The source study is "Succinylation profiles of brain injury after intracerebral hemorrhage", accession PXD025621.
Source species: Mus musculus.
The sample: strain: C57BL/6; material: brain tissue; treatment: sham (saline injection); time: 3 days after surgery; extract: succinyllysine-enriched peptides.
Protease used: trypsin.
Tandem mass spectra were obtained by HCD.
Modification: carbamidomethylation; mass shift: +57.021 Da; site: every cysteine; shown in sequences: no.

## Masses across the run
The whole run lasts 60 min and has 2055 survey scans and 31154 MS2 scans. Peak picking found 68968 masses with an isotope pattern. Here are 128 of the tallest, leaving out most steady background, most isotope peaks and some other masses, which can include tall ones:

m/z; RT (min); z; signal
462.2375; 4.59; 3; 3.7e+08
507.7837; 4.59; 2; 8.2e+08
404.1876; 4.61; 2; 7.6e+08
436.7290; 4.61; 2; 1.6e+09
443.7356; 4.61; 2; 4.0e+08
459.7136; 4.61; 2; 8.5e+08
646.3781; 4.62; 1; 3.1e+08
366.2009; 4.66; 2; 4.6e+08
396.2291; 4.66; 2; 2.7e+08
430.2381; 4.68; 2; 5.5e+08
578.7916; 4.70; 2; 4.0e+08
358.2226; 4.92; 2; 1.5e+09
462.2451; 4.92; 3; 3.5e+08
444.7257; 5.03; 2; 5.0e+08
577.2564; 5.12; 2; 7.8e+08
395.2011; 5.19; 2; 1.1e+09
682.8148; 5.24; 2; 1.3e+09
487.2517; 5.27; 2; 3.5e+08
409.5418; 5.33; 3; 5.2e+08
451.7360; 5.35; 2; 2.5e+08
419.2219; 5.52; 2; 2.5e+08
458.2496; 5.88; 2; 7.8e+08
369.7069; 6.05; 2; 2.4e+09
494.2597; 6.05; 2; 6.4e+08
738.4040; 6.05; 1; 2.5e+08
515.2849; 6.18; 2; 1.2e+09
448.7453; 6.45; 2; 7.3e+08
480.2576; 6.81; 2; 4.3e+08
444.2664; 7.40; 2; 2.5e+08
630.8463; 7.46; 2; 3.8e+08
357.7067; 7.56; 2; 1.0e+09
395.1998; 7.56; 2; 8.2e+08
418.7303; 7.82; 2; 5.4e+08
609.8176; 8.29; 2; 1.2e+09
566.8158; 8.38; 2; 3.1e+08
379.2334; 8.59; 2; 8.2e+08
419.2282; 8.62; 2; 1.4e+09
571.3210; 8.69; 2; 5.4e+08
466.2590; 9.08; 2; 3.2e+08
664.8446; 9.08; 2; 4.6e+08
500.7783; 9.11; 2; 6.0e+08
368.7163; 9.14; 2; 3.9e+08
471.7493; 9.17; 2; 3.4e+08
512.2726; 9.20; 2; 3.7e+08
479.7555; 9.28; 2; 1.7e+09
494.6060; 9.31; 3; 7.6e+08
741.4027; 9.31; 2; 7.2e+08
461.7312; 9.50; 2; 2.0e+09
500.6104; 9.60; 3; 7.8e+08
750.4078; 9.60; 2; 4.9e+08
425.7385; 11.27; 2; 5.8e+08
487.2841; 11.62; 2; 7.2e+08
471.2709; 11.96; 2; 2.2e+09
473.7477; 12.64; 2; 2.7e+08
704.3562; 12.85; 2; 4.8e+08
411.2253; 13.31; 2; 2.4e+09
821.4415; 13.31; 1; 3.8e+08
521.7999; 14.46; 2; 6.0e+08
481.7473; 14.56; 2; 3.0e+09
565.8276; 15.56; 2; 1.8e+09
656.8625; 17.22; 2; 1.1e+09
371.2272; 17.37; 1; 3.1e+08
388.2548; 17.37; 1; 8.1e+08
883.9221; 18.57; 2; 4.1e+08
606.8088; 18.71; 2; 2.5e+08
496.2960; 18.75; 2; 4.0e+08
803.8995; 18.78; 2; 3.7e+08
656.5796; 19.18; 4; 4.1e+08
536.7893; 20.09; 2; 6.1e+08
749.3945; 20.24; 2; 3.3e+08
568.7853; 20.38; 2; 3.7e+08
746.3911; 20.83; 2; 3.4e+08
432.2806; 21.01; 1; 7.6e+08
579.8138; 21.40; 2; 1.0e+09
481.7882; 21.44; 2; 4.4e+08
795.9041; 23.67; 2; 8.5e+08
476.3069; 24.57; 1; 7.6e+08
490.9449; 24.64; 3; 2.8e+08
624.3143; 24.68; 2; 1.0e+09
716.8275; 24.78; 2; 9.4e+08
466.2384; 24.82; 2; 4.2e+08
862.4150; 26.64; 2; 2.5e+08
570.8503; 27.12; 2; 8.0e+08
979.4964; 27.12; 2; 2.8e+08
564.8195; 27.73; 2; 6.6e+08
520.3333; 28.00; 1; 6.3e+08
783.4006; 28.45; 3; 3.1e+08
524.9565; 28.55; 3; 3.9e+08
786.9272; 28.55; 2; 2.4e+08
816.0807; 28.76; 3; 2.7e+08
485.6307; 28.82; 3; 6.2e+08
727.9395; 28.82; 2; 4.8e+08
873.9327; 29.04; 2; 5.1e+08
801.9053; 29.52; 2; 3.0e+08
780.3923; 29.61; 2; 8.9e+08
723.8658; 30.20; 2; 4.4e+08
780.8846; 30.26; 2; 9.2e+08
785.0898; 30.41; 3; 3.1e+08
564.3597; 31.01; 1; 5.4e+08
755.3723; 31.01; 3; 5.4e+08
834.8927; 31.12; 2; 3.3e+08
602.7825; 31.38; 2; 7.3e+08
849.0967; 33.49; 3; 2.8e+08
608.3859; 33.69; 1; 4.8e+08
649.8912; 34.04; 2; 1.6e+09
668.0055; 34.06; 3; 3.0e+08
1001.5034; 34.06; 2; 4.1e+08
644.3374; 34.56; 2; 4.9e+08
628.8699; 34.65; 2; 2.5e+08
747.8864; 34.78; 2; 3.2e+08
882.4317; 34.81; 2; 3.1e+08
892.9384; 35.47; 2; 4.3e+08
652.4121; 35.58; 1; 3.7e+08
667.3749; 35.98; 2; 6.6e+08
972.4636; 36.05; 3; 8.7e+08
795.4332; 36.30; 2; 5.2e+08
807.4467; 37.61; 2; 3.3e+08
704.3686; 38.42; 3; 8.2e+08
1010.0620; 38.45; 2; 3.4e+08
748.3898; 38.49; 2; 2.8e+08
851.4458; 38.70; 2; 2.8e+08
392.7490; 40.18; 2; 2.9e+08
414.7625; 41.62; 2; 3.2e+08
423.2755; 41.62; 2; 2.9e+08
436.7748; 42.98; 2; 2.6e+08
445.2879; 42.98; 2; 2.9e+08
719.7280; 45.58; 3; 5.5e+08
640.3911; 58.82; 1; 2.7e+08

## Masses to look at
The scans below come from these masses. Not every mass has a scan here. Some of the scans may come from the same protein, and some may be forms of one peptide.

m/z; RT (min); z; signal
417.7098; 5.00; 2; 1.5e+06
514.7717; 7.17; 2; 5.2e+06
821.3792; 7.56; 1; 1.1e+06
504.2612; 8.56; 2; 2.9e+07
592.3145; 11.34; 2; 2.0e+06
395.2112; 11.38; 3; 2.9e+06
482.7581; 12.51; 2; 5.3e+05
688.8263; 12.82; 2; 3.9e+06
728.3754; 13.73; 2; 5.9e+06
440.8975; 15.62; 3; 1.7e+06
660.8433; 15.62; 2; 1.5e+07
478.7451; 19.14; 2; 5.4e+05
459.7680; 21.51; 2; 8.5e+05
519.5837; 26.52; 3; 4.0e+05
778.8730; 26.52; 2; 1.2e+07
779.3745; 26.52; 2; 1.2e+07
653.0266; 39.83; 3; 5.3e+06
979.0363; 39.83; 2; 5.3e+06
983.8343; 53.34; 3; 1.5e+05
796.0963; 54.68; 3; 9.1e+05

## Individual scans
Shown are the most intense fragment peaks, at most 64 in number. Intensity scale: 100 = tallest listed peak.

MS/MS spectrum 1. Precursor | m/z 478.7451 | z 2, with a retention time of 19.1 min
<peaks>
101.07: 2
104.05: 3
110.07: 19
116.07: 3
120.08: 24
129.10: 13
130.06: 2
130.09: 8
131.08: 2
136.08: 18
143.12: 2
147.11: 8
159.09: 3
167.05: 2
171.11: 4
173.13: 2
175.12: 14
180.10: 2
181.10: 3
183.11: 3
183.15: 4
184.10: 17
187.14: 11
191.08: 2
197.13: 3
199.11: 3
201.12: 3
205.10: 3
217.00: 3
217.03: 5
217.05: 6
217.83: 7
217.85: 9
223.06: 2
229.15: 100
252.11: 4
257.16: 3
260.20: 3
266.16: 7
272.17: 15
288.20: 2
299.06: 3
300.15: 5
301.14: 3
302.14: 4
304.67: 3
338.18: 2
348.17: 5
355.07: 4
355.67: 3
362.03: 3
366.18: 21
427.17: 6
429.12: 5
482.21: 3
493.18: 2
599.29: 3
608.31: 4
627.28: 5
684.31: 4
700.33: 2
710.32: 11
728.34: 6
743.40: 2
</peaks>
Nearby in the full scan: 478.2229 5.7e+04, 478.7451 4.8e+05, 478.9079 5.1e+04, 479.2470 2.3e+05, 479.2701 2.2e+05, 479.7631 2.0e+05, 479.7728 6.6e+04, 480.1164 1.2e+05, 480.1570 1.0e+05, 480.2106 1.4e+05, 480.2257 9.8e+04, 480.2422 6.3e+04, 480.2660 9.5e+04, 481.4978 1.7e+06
Best candidate: K[+100.0160]HNFTPL 0.85
Interpreted peaks: 110.07 imm(H) | 120.08 imm(F) | 171.11 int TP-CO | 181.10 int TP-H2O | 199.11 int TP | 201.12 a1 | 229.15 y2 | 252.11 int HN | 338.18 a2 | 348.17 b2-H2O | 355.67 b5-H2O++ | 366.18 b2 | 627.28 b4 | 710.32 b5-H2O | 728.34 b5

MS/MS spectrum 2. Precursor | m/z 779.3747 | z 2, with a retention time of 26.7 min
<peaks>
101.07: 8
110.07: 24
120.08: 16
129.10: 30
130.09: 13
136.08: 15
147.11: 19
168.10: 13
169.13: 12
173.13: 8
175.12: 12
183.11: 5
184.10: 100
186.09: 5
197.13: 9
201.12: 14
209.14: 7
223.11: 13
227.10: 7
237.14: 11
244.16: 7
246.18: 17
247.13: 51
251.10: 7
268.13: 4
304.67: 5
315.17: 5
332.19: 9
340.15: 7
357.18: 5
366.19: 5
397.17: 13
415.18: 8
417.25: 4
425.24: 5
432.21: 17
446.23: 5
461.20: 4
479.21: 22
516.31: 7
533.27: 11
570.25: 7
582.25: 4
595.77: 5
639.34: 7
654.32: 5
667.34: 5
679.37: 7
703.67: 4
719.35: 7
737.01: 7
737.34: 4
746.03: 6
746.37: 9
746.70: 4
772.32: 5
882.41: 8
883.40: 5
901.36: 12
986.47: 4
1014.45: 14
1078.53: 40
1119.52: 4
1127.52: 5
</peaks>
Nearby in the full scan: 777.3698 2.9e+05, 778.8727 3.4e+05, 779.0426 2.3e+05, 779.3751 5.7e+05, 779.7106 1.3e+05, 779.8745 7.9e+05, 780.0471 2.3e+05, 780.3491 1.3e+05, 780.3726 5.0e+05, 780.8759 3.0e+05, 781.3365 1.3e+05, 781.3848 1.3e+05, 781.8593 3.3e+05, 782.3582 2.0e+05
Best candidate: SYK[+100.0160]PVYWSPSSR isolated at M+1 0.90
Interpreted peaks: 136.08 imm(Y) | 175.12 y1 | 223.11 a2 | 251.10 b2 | 446.23 y4 | 461.20 b3-H2O | 479.21 b3 | 533.27 y5 | 719.35 y6 | 882.41 y7 | 1078.53 y9

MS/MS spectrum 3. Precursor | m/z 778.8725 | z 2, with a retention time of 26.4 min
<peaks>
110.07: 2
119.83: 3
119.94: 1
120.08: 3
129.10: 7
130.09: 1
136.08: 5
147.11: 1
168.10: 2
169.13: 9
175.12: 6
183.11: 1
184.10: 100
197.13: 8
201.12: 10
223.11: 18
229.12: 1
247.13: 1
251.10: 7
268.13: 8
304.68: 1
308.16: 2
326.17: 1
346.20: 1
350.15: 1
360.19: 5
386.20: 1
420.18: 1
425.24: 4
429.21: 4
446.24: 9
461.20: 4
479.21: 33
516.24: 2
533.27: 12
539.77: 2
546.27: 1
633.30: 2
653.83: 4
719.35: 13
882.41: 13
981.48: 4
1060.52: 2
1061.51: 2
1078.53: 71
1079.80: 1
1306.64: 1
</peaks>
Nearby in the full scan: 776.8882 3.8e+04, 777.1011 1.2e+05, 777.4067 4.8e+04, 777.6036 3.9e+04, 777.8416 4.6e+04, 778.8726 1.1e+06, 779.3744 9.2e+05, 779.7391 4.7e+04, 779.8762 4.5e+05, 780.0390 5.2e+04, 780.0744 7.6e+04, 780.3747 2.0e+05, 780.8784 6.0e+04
Best candidate: SYK[+100.0160]PVYWSPSSR 0.99
Interpreted peaks: 136.08 imm(Y) | 169.13 int PV-CO | 175.12 y1 | 197.13 int PV | 223.11 a2 | 251.10 b2 | 326.17 int K[+100.0160]P | 350.15 int YW | 360.19 int PVY | 425.24 int K[+100.0160]PV | 429.21 y4-NH3 | 446.24 y4 | 461.20 b3-H2O | 479.21 b3 | 516.24 y5-NH3 | 533.27 y5 | 539.77 y9++ | 546.27 int PVYW | 633.30 int PVYWS | 653.83 y10++ | 719.35 y6 | 882.41 y7 | 981.48 y8 | 1060.52 y9-H2O | 1061.51 y9-NH3 | 1078.53 y9 | 1306.64 y10

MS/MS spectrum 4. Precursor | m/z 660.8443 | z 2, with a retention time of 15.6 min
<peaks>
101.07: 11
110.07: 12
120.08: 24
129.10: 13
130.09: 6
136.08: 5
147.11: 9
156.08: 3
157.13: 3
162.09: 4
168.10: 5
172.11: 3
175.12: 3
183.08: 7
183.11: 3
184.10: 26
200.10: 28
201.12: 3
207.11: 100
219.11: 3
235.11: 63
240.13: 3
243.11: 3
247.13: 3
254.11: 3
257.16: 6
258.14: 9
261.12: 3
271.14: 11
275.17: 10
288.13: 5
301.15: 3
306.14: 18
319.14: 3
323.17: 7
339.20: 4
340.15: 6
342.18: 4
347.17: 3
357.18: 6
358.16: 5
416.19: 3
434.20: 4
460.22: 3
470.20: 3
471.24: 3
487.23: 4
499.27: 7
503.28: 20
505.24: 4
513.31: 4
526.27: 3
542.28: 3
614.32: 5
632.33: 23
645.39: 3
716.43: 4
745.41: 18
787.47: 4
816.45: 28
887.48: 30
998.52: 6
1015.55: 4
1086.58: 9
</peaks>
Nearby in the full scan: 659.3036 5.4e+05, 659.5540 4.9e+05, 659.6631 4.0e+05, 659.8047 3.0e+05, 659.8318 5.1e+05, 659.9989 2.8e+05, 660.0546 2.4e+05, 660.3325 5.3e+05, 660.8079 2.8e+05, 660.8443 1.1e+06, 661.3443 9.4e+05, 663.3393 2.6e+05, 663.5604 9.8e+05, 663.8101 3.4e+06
Best candidate: SFAQAAIEK[+100.0160]QK 0.99
Interpreted peaks: 101.07 imm(Q) | 120.08 imm(F) | 129.10 y1-H2O | 130.09 y1-NH3 | 147.11 y1 | 172.11 int AQ-CO | 200.10 int AQ | 207.11 a2 | 219.11 int FA | 235.11 b2 | 257.16 y2-H2O | 258.14 y2-NH3 | 271.14 int AQA | 275.17 y2 | 288.13 b3-H2O | 306.14 b3 | 340.15 int EK[+100.0160]-H2O | 342.18 int AQAA | 347.17 int FAQ | 357.18 int K[+100.0160]Q | 358.16 int EK[+100.0160] | 416.19 b4-H2O | 434.20 b4 | 471.24 int IEK[+100.0160] | 487.23 b5-H2O | 499.27 y8-H2O++ | 503.28 y3 | 505.24 b5 | 542.28 int AIEK[+100.0160] | 614.32 y4-H2O | 632.33 y4 | 745.41 y5 | 816.45 y6 | 887.48 y7 | 998.52 y8-NH3 | 1015.55 y8 | 1086.58 y9

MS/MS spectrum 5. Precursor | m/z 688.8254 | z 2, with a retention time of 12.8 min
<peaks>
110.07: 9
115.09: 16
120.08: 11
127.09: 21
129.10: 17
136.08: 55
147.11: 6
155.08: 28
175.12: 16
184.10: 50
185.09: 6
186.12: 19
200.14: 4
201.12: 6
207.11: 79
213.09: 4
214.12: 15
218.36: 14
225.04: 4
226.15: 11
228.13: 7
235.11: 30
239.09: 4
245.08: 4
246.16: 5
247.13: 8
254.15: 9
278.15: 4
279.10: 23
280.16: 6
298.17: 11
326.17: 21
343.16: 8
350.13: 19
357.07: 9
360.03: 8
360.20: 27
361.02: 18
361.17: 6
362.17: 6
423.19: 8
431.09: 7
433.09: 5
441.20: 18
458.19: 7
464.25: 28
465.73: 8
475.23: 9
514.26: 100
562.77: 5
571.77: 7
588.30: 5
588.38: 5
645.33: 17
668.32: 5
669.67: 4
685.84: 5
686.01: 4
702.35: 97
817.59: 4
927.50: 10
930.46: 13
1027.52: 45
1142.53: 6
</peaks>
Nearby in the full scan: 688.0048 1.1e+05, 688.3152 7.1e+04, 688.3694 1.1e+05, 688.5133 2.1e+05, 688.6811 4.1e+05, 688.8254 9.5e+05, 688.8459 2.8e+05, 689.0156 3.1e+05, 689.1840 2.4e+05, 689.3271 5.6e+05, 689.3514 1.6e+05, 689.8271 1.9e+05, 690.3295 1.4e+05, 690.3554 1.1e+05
Best candidate: AYDPK[+100.0160]GGLDNAR 0.99
Interpreted peaks: 136.08 imm(Y) | 175.12 y1 | 185.09 int DP-CO | 207.11 a2 | 213.09 int DP | 228.13 int GGL | 235.11 b2 | 246.16 y2 | 279.10 int YD | 298.17 int PK[+100.0160]-CO | 326.17 int PK[+100.0160] | 343.16 y7-NH3++ | 350.13 b3 | 360.20 y3 | 441.20 int DPK[+100.0160] | 465.73 y8++ | 475.23 y4 | 514.26 y9++ | 562.77 y10-H2O++ | 571.77 y10++ | 645.33 y6 | 668.32 int PK[+100.0160]GGLD | 702.35 y7 | 930.46 y8 | 1027.52 y9 | 1142.53 y10

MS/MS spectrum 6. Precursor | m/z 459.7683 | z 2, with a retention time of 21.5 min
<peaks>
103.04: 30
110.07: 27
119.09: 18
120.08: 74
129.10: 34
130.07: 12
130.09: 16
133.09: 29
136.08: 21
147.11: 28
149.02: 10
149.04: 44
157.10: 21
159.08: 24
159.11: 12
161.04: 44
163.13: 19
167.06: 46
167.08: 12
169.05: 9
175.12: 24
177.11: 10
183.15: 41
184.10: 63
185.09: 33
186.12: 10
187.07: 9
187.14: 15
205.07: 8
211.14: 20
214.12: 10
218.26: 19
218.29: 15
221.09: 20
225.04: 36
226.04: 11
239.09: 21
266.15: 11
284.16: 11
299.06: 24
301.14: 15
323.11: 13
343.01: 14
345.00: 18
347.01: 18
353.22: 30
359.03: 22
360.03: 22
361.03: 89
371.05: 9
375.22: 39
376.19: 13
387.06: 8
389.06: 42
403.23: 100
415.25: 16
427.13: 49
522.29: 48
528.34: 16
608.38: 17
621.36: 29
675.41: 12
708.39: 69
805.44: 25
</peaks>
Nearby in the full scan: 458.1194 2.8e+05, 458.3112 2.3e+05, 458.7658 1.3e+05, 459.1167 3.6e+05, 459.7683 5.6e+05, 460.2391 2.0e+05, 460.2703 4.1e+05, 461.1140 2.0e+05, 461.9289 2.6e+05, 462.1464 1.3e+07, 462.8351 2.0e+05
Best candidate: LPSVFK[+100.0160]K 0.99
Interpreted peaks: 120.08 imm(F) | 129.10 y1-H2O | 130.09 y1-NH3 | 147.11 y1 | 183.15 a2 | 211.14 b2 | 266.15 int PSV-H2O | 284.16 int PSV | 375.22 y2 | 403.23 y6++ | 522.29 y3 | 621.36 y4 | 708.39 y5 | 805.44 y6

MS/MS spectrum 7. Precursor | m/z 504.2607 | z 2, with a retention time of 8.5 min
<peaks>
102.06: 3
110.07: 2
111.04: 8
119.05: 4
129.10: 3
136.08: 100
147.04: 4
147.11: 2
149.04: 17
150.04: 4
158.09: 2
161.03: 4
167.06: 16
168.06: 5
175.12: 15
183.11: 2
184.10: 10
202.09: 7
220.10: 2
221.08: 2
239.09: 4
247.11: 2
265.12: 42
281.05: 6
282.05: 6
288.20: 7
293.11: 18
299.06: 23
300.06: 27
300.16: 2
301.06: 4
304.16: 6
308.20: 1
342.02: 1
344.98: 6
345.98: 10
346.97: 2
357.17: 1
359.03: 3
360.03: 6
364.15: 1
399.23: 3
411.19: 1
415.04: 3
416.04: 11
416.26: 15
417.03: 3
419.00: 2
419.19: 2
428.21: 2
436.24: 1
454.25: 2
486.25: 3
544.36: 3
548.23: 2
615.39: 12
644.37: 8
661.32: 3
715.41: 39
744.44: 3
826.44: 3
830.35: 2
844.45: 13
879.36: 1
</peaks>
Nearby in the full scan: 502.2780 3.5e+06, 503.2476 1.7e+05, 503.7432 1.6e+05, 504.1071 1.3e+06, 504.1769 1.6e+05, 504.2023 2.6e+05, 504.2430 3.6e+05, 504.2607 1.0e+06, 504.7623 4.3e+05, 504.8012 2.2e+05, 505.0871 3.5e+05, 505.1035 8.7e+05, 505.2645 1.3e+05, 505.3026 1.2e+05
Best candidate: YEAK[+100.0160]QLR 0.99
Interpreted peaks: 102.06 imm(E) | 136.08 imm(Y) | 158.09 y1-NH3 | 175.12 y1 | 265.12 a2 | 288.20 y2 | 293.11 b2 | 300.16 int AK[+100.0160] | 357.17 int K[+100.0160]Q | 364.15 b3 | 399.23 y3-NH3 | 416.26 y3 | 428.21 int AK[+100.0160]Q | 644.37 y4 | 715.41 y5 | 826.44 y6-H2O | 844.45 y6

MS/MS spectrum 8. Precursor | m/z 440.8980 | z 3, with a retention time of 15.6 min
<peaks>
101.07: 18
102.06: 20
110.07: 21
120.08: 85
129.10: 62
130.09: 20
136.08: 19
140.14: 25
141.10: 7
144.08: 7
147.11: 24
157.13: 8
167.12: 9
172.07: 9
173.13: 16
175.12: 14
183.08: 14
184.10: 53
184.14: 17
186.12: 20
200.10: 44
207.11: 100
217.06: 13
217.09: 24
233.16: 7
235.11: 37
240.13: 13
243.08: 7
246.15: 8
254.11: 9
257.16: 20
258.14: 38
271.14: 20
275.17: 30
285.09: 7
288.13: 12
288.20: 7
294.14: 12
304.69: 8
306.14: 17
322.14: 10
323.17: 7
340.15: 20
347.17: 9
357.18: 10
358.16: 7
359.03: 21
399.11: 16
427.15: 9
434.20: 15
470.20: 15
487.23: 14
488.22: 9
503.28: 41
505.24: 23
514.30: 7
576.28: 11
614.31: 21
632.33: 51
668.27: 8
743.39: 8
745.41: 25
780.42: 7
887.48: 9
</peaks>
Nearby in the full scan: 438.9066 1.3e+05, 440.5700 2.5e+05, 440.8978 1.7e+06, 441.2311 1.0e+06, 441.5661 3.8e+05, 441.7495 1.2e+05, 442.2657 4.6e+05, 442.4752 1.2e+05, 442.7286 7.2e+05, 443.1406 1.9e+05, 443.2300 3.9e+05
Same neutral mass as scan 4, at another charge and at about the same time. Shared peaks include scan 4's b4, b5, y1, y2, y3, y4, y5 and y7.
Best candidate: SFAQAAIEK[+100.0160]QK 0.99
Interpreted peaks: 101.07 imm(Q) | 102.06 imm(E) | 120.08 imm(F) | 129.10 y1-H2O | 130.09 y1-NH3 | 147.11 y1 | 200.10 int AQ | 207.11 a2 | 235.11 b2 | 257.16 y2-H2O | 258.14 y2-NH3 | 271.14 int AQA | 275.17 y2 | 288.13 b3-H2O | 306.14 b3 | 347.17 int FAQ | 357.18 int K[+100.0160]Q | 434.20 b4 | 487.23 b5-H2O | 488.22 b5-NH3 | 503.28 y3 | 505.24 b5 | 576.28 b6 | 614.31 y4-H2O | 632.33 y4 | 745.41 y5 | 887.48 y7

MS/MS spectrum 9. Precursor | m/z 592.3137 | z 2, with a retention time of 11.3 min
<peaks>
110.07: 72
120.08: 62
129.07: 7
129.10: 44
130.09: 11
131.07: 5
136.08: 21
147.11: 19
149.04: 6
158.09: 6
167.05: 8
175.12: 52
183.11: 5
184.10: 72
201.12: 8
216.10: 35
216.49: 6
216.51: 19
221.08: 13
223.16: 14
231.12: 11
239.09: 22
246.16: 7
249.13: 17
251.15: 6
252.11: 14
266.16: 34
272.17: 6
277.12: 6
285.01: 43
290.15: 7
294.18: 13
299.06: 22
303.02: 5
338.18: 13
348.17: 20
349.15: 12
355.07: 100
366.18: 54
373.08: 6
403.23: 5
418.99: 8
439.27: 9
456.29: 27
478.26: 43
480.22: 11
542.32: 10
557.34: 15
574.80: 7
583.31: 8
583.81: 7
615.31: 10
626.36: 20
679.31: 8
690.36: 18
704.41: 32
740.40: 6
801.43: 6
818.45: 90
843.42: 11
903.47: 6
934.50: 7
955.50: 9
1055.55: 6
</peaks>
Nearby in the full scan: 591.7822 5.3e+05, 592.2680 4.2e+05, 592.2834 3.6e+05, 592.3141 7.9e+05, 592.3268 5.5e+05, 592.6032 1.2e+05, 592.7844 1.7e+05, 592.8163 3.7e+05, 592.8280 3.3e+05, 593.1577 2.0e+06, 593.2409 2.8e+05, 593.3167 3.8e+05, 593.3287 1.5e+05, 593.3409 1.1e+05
Best candidate: K[+100.0160]HNFTPLAR 0.99
Interpreted peaks: 110.07 imm(H) | 120.08 imm(F) | 158.09 y1-NH3 | 175.12 y1 | 201.12 a1 | 246.16 y2 | 252.11 int HN | 338.18 a2 | 348.17 b2-H2O | 349.15 b2-NH3 | 366.18 b2 | 439.27 y4-NH3 | 456.29 y4 | 478.26 y8++ | 480.22 b3 | 557.34 y5 | 583.31 precursor-H2O++ | 583.81 precursor-NH3++ | 704.41 y6 | 801.43 y7-NH3 | 818.45 y7 | 955.50 y8

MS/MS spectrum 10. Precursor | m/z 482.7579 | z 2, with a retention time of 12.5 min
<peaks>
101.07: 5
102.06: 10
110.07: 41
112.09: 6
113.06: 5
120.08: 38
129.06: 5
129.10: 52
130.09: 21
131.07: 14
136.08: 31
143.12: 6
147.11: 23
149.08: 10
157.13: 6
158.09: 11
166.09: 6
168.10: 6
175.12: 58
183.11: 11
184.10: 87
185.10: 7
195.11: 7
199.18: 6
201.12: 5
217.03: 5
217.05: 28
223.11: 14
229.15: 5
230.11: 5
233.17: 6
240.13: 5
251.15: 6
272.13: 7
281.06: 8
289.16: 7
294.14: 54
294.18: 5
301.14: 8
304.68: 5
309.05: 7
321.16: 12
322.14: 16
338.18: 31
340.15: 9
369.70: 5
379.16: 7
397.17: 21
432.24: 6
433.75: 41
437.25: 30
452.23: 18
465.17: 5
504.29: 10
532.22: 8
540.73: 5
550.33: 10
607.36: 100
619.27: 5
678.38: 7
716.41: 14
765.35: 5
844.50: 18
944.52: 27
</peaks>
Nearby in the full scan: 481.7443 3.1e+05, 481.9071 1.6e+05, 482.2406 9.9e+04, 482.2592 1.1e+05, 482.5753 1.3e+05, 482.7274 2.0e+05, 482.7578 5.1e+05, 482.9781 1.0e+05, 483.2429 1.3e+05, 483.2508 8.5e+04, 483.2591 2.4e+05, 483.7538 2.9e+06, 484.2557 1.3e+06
Best candidate: EK[+100.0160]GLVYR 0.90
Interpreted peaks: 102.06 a1 | 112.09 imm(R-NH3) | 136.08 imm(Y) | 158.09 y1-NH3 | 175.12 y1 | 321.16 y2-NH3 | 338.18 y2 | 340.15 b2-H2O | 397.17 b3-H2O | 437.25 y3 | 550.33 y4 | 607.36 y5

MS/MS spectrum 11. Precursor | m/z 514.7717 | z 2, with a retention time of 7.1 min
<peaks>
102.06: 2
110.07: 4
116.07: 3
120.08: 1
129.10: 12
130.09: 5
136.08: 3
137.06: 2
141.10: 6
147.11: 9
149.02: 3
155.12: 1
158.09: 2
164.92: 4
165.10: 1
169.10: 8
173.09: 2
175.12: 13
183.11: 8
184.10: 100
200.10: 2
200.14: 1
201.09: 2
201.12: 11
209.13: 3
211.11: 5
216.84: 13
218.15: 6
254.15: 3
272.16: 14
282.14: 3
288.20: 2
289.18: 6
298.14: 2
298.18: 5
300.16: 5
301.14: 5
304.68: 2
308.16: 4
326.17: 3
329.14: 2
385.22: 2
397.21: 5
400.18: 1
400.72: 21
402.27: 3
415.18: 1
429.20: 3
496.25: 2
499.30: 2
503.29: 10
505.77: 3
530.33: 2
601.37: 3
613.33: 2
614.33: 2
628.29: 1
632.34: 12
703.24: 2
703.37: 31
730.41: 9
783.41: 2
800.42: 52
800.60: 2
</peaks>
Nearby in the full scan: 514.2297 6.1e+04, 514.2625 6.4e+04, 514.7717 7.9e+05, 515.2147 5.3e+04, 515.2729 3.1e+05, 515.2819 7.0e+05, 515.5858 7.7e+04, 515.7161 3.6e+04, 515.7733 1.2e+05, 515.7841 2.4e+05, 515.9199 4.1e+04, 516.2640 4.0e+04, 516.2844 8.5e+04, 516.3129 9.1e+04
Best candidate: K[+100.0160]PAETNLR 0.99
Interpreted peaks: 102.06 imm(E) | 158.09 y1-NH3 | 175.12 y1 | 201.12 a1 | 288.20 y2 | 298.14 int PAE | 298.18 a2 | 308.16 b2-H2O | 326.17 b2 | 385.22 y3-NH3 | 397.21 b3 | 400.72 y7++ | 503.29 y4 | 505.77 precursor-H2O++ | 614.33 y5-H2O | 632.34 y5 | 703.37 y6 | 800.42 y7

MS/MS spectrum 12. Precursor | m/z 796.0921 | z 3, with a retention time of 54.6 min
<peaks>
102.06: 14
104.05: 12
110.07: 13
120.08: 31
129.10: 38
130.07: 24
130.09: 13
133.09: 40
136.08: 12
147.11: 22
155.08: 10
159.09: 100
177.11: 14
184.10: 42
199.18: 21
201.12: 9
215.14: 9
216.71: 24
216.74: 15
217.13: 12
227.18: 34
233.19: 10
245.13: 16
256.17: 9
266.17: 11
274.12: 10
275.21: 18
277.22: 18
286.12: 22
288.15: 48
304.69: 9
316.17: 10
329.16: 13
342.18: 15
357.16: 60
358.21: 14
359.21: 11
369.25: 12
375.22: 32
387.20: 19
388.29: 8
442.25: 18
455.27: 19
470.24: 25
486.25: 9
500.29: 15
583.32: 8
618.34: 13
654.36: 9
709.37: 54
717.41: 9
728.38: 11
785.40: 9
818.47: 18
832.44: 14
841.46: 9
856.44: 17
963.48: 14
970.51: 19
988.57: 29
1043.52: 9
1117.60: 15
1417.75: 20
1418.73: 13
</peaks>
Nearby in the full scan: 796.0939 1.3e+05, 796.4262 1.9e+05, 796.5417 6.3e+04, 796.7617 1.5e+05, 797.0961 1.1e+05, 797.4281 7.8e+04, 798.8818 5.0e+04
Best candidate: ILMAAPGMAIPPFIMNTLEK[+100.0160]K 0.98
Interpreted peaks: 102.06 imm(E) | 104.05 imm(M) | 120.08 imm(F) | 129.10 y1-H2O | 130.09 y1-NH3 | 147.11 y1 | 199.18 a2 | 227.18 b2 | 274.12 int MAA | 286.12 int PGM | 316.17 int LMA | 342.18 int PPF | 357.16 int APGM | 358.21 b3 | 375.22 y2 | 387.20 int LMAA | 455.27 int IPPF | 470.24 int PGMAI | 486.25 y3-H2O | 500.29 b5 | 654.36 b7 | 709.37 y11++ | 785.40 b8 | 832.44 y6 | 856.44 b9 | 963.48 y7 | 970.51 y17-H2O++ | 1417.75 y11

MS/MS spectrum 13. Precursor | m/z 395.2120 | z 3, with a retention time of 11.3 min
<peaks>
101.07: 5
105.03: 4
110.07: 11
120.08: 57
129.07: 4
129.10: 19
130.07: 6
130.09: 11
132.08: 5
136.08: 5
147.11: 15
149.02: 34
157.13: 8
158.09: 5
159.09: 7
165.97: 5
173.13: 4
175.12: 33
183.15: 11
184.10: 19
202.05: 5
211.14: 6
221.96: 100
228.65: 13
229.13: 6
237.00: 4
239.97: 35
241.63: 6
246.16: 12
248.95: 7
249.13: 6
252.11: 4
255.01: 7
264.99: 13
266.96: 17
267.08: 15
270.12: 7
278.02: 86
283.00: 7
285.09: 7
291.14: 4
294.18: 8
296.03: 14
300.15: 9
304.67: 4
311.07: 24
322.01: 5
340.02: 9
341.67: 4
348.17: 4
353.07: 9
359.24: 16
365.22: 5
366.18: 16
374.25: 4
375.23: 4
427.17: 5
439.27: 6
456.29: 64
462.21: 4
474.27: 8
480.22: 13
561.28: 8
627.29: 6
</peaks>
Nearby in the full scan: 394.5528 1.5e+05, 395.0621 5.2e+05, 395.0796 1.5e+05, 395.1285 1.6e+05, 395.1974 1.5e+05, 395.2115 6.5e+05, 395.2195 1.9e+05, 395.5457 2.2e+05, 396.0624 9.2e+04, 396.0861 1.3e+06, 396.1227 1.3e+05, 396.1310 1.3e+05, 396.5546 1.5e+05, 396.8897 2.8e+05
Same neutral mass as scan 9, at another charge and at about the same time. Shared peaks include scan 9's b2, b3, y1, y2 and y4.
Best candidate: K[+100.0160]HNFTPLAR 0.99
Interpreted peaks: 110.07 imm(H) | 120.08 imm(F) | 158.09 y1-NH3 | 175.12 y1 | 228.65 y4++ | 229.13 y2-NH3 | 246.16 y2 | 348.17 b2-H2O | 359.24 y3 | 366.18 b2 | 439.27 y4-NH3 | 456.29 y4 | 462.21 b3-H2O | 480.22 b3 | 627.29 b4

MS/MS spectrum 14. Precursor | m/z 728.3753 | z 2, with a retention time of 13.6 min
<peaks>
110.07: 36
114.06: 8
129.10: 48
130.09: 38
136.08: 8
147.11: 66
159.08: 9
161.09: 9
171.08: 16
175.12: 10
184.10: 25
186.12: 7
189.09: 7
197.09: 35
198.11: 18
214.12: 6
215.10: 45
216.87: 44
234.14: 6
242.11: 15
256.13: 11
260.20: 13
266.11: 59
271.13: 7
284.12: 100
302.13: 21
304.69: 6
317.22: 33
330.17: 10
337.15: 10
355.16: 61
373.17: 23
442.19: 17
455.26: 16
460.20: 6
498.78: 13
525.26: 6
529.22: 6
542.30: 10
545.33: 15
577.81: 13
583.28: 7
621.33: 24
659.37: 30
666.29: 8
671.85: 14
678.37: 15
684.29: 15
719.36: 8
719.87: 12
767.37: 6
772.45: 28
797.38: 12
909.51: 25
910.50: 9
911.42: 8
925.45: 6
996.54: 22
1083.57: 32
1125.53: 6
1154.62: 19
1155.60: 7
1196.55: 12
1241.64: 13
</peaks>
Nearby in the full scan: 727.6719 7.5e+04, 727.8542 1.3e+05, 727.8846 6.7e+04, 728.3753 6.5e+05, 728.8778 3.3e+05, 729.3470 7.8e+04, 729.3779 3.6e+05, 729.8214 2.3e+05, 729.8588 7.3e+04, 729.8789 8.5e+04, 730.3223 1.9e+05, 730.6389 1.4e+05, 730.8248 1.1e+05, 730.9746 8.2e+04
Best candidate: [+42.0106]-ATSASSHLNK[+100.0160]GIK 0.99
Interpreted peaks: 110.07 imm(H) | 114.06 b1 | 129.10 y1-H2O | 130.09 y1-NH3 | 147.11 y1 | 159.08 int SA | 161.09 int TS-CO | 171.08 int TS-H2O | 189.09 int TS | 197.09 b2-H2O | 215.10 b2 | 260.20 y2 | 284.12 b3-H2O | 302.13 b3 | 317.22 y3 | 355.16 b4-H2O | 373.17 b4 | 442.19 b5-H2O | 455.26 y7++ | 460.20 b5 | 498.78 y8++ | 529.22 b6-H2O | 542.30 y9++ | 545.33 y4 | 577.81 y10++ | 621.33 y11++ | 659.37 y5 | 666.29 b7-H2O | 671.85 y12++ | 684.29 b7 | 719.87 precursor-NH3++ | 772.45 y6 | 797.38 b8 | 909.51 y7 | 911.42 b9 | 996.54 y8 | 1083.57 y9 | 1154.62 y10 | 1196.55 b11 | 1241.64 y11

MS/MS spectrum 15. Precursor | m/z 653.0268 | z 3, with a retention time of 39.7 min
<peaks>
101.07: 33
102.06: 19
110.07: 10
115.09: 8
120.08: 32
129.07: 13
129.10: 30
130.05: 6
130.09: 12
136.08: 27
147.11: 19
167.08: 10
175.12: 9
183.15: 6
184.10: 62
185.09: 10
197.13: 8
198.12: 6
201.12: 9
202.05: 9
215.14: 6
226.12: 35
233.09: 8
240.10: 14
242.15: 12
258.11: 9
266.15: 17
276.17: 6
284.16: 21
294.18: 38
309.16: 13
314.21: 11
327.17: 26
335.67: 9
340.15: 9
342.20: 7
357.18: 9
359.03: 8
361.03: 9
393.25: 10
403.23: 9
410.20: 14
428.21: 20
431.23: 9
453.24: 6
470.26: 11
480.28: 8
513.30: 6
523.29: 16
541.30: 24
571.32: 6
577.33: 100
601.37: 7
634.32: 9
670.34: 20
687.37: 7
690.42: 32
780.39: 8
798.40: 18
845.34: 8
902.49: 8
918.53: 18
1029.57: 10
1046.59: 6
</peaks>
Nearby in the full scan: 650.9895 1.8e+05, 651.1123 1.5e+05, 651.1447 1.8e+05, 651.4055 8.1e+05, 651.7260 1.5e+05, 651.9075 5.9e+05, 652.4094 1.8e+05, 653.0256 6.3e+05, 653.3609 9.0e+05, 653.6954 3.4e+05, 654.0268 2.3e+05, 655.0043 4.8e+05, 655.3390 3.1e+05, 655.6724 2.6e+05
Best candidate: PQTTLEQLQK[+100.0160]LPSVFK 0.90
Interpreted peaks: 101.07 imm(Q) | 102.06 imm(E) | 120.08 imm(F) | 129.10 y1-H2O | 130.09 y1-NH3 | 147.11 y1 | 167.08 int PS-H2O | 185.09 int PS | 197.13 y3++ | 198.12 a2 | 215.14 int TL | 226.12 b2 | 240.10 int EQ-H2O | 242.15 int QL | 258.11 int EQ | 266.15 int PSV-H2O | 276.17 y2-H2O | 284.16 int PSV | 294.18 y2 | 309.16 b3-H2O | 314.21 int K[+100.0160]L-CO | 327.17 b3 | 342.20 int K[+100.0160]L | 357.18 int QK[+100.0160] | 393.25 y3 | 410.20 b4-H2O | 428.21 b4 | 431.23 int PSVF | 470.26 int LQK[+100.0160] | 480.28 y4 | 513.30 a5 | 523.29 b5-H2O | 541.30 b5 | 577.33 y5 | 634.32 b10++ | 670.34 b6 | 690.42 y6 | 780.39 b7-H2O | 798.40 b7 | 918.53 y7 | 1029.57 y8-NH3 | 1046.59 y8

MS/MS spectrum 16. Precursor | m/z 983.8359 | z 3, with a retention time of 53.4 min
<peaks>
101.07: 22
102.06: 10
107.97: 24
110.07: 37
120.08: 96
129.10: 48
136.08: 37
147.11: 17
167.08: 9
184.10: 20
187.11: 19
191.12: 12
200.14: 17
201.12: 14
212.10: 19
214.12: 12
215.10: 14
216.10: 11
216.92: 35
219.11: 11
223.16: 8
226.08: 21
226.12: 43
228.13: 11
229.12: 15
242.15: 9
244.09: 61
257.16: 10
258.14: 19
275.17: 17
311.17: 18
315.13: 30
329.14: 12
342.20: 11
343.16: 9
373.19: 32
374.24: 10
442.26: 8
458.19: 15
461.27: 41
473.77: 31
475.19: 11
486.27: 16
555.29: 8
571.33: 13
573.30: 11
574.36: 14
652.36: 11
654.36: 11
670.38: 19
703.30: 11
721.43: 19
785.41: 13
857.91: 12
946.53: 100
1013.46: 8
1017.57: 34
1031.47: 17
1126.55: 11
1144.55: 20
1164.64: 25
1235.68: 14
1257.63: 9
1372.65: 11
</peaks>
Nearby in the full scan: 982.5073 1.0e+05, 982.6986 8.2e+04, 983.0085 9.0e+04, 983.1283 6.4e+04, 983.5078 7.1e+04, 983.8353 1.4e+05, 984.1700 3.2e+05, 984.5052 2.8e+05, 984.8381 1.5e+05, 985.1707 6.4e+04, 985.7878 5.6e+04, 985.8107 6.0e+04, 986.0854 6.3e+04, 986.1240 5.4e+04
Best candidate: AGLSLK[+100.0160]DMDLIDVNEAFAPQFLSVQK 0.99
Interpreted peaks: 101.07 a2 | 102.06 imm(E) | 120.08 imm(F) | 129.10 y1-H2O | 147.11 y1 | 187.11 int SV | 191.12 int AF-CO | 200.14 int VQ-CO | 201.12 int LS | 214.12 int VN | 215.10 int DV | 216.10 int NE-CO | 219.11 int AF | 226.08 int NE-H2O | 226.12 int PQ | 228.13 int VQ | 229.12 int DL | 242.15 b3 | 244.09 int NE | 257.16 y2-H2O | 258.14 y2-NH3 | 275.17 y2 | 311.17 b4-H2O | 315.13 int NEA | 329.14 int DVN | 342.20 int LK[+100.0160] | 343.16 int VNE | 373.19 int PQF | 374.24 y3 | 442.26 b5 | 458.19 int DVNE | 461.27 y4 | 473.77 y8++ | 475.19 int K[+100.0160]DM | 486.27 int PQFL | 573.30 int PQFLS | 574.36 y5 | 652.36 b6-H2O | 670.38 b6 | 721.43 y6 | 785.41 b7 | 857.91 b15++ | 946.53 y8 | 1013.46 b9-H2O | 1017.57 y9 | 1031.47 b9 | 1126.55 b10-H2O | 1144.55 b10 | 1164.64 y10 | 1235.68 y11 | 1257.63 b11 | 1372.65 b12

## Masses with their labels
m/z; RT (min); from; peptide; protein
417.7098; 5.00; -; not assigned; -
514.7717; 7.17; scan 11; K[+100.0160]PAETNLR; Glul
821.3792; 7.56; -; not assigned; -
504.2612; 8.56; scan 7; YEAK[+100.0160]QLR; Iars2
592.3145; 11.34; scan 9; K[+100.0160]HNFTPLAR; Acaa2
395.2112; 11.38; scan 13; K[+100.0160]HNFTPLAR; Acaa2
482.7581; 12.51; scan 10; EK[+100.0160]GLVYR; Iars2
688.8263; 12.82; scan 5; AYDPK[+100.0160]GGLDNAR; Glul
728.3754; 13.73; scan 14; [+42.0106]-ATSASSHLNK[+100.0160]GIK; Glul
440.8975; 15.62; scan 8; SFAQAAIEK[+100.0160]QK; Iars2
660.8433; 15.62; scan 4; SFAQAAIEK[+100.0160]QK; Iars2
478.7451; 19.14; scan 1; K[+100.0160]HNFTPL; Acaa2
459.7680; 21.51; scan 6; LPSVFK[+100.0160]K; Acaa2
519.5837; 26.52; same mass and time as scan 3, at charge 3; SYK[+100.0160]PVYWSPSSR; Iars2
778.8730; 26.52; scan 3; SYK[+100.0160]PVYWSPSSR; Iars2
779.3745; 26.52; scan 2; SYK[+100.0160]PVYWSPSSR isolated at M+1; Iars2
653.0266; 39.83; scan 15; PQTTLEQLQK[+100.0160]LPSVFK; Acaa2
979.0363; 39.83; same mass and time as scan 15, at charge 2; PQTTLEQLQK[+100.0160]LPSVFK; Acaa2
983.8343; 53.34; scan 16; AGLSLK[+100.0160]DMDLIDVNEAFAPQFLSVQK; Acaa2
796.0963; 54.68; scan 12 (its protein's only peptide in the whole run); ILMAAPGMAIPPFIMNTLEK[+100.0160]K; Sfxn1 (rests on one peptide)

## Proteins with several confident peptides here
- Scans 1, 6, 9, 13, 15 and 16: 5 peptides of 3-ketoacyl-CoA thiolase, mitochondrial (Acaa2, Q8BWT1). These scans cover residues 225-241, 270-278 and 307-332 of its 397 residues.
- Scans 2, 3, 4, 7, 8 and 10: 4 peptides of Isoleucine--tRNA ligase, mitochondrial (Iars2, Q8BIJ6). These scans cover residues 186-196, 219-225 and 232-250 of its 1012 residues.
- Scans 5, 11 and 14: 3 peptides of Glutamine synthetase (Glul, P15105). These scans cover residues 2-14, 107-114 and 287-298 of its 373 residues.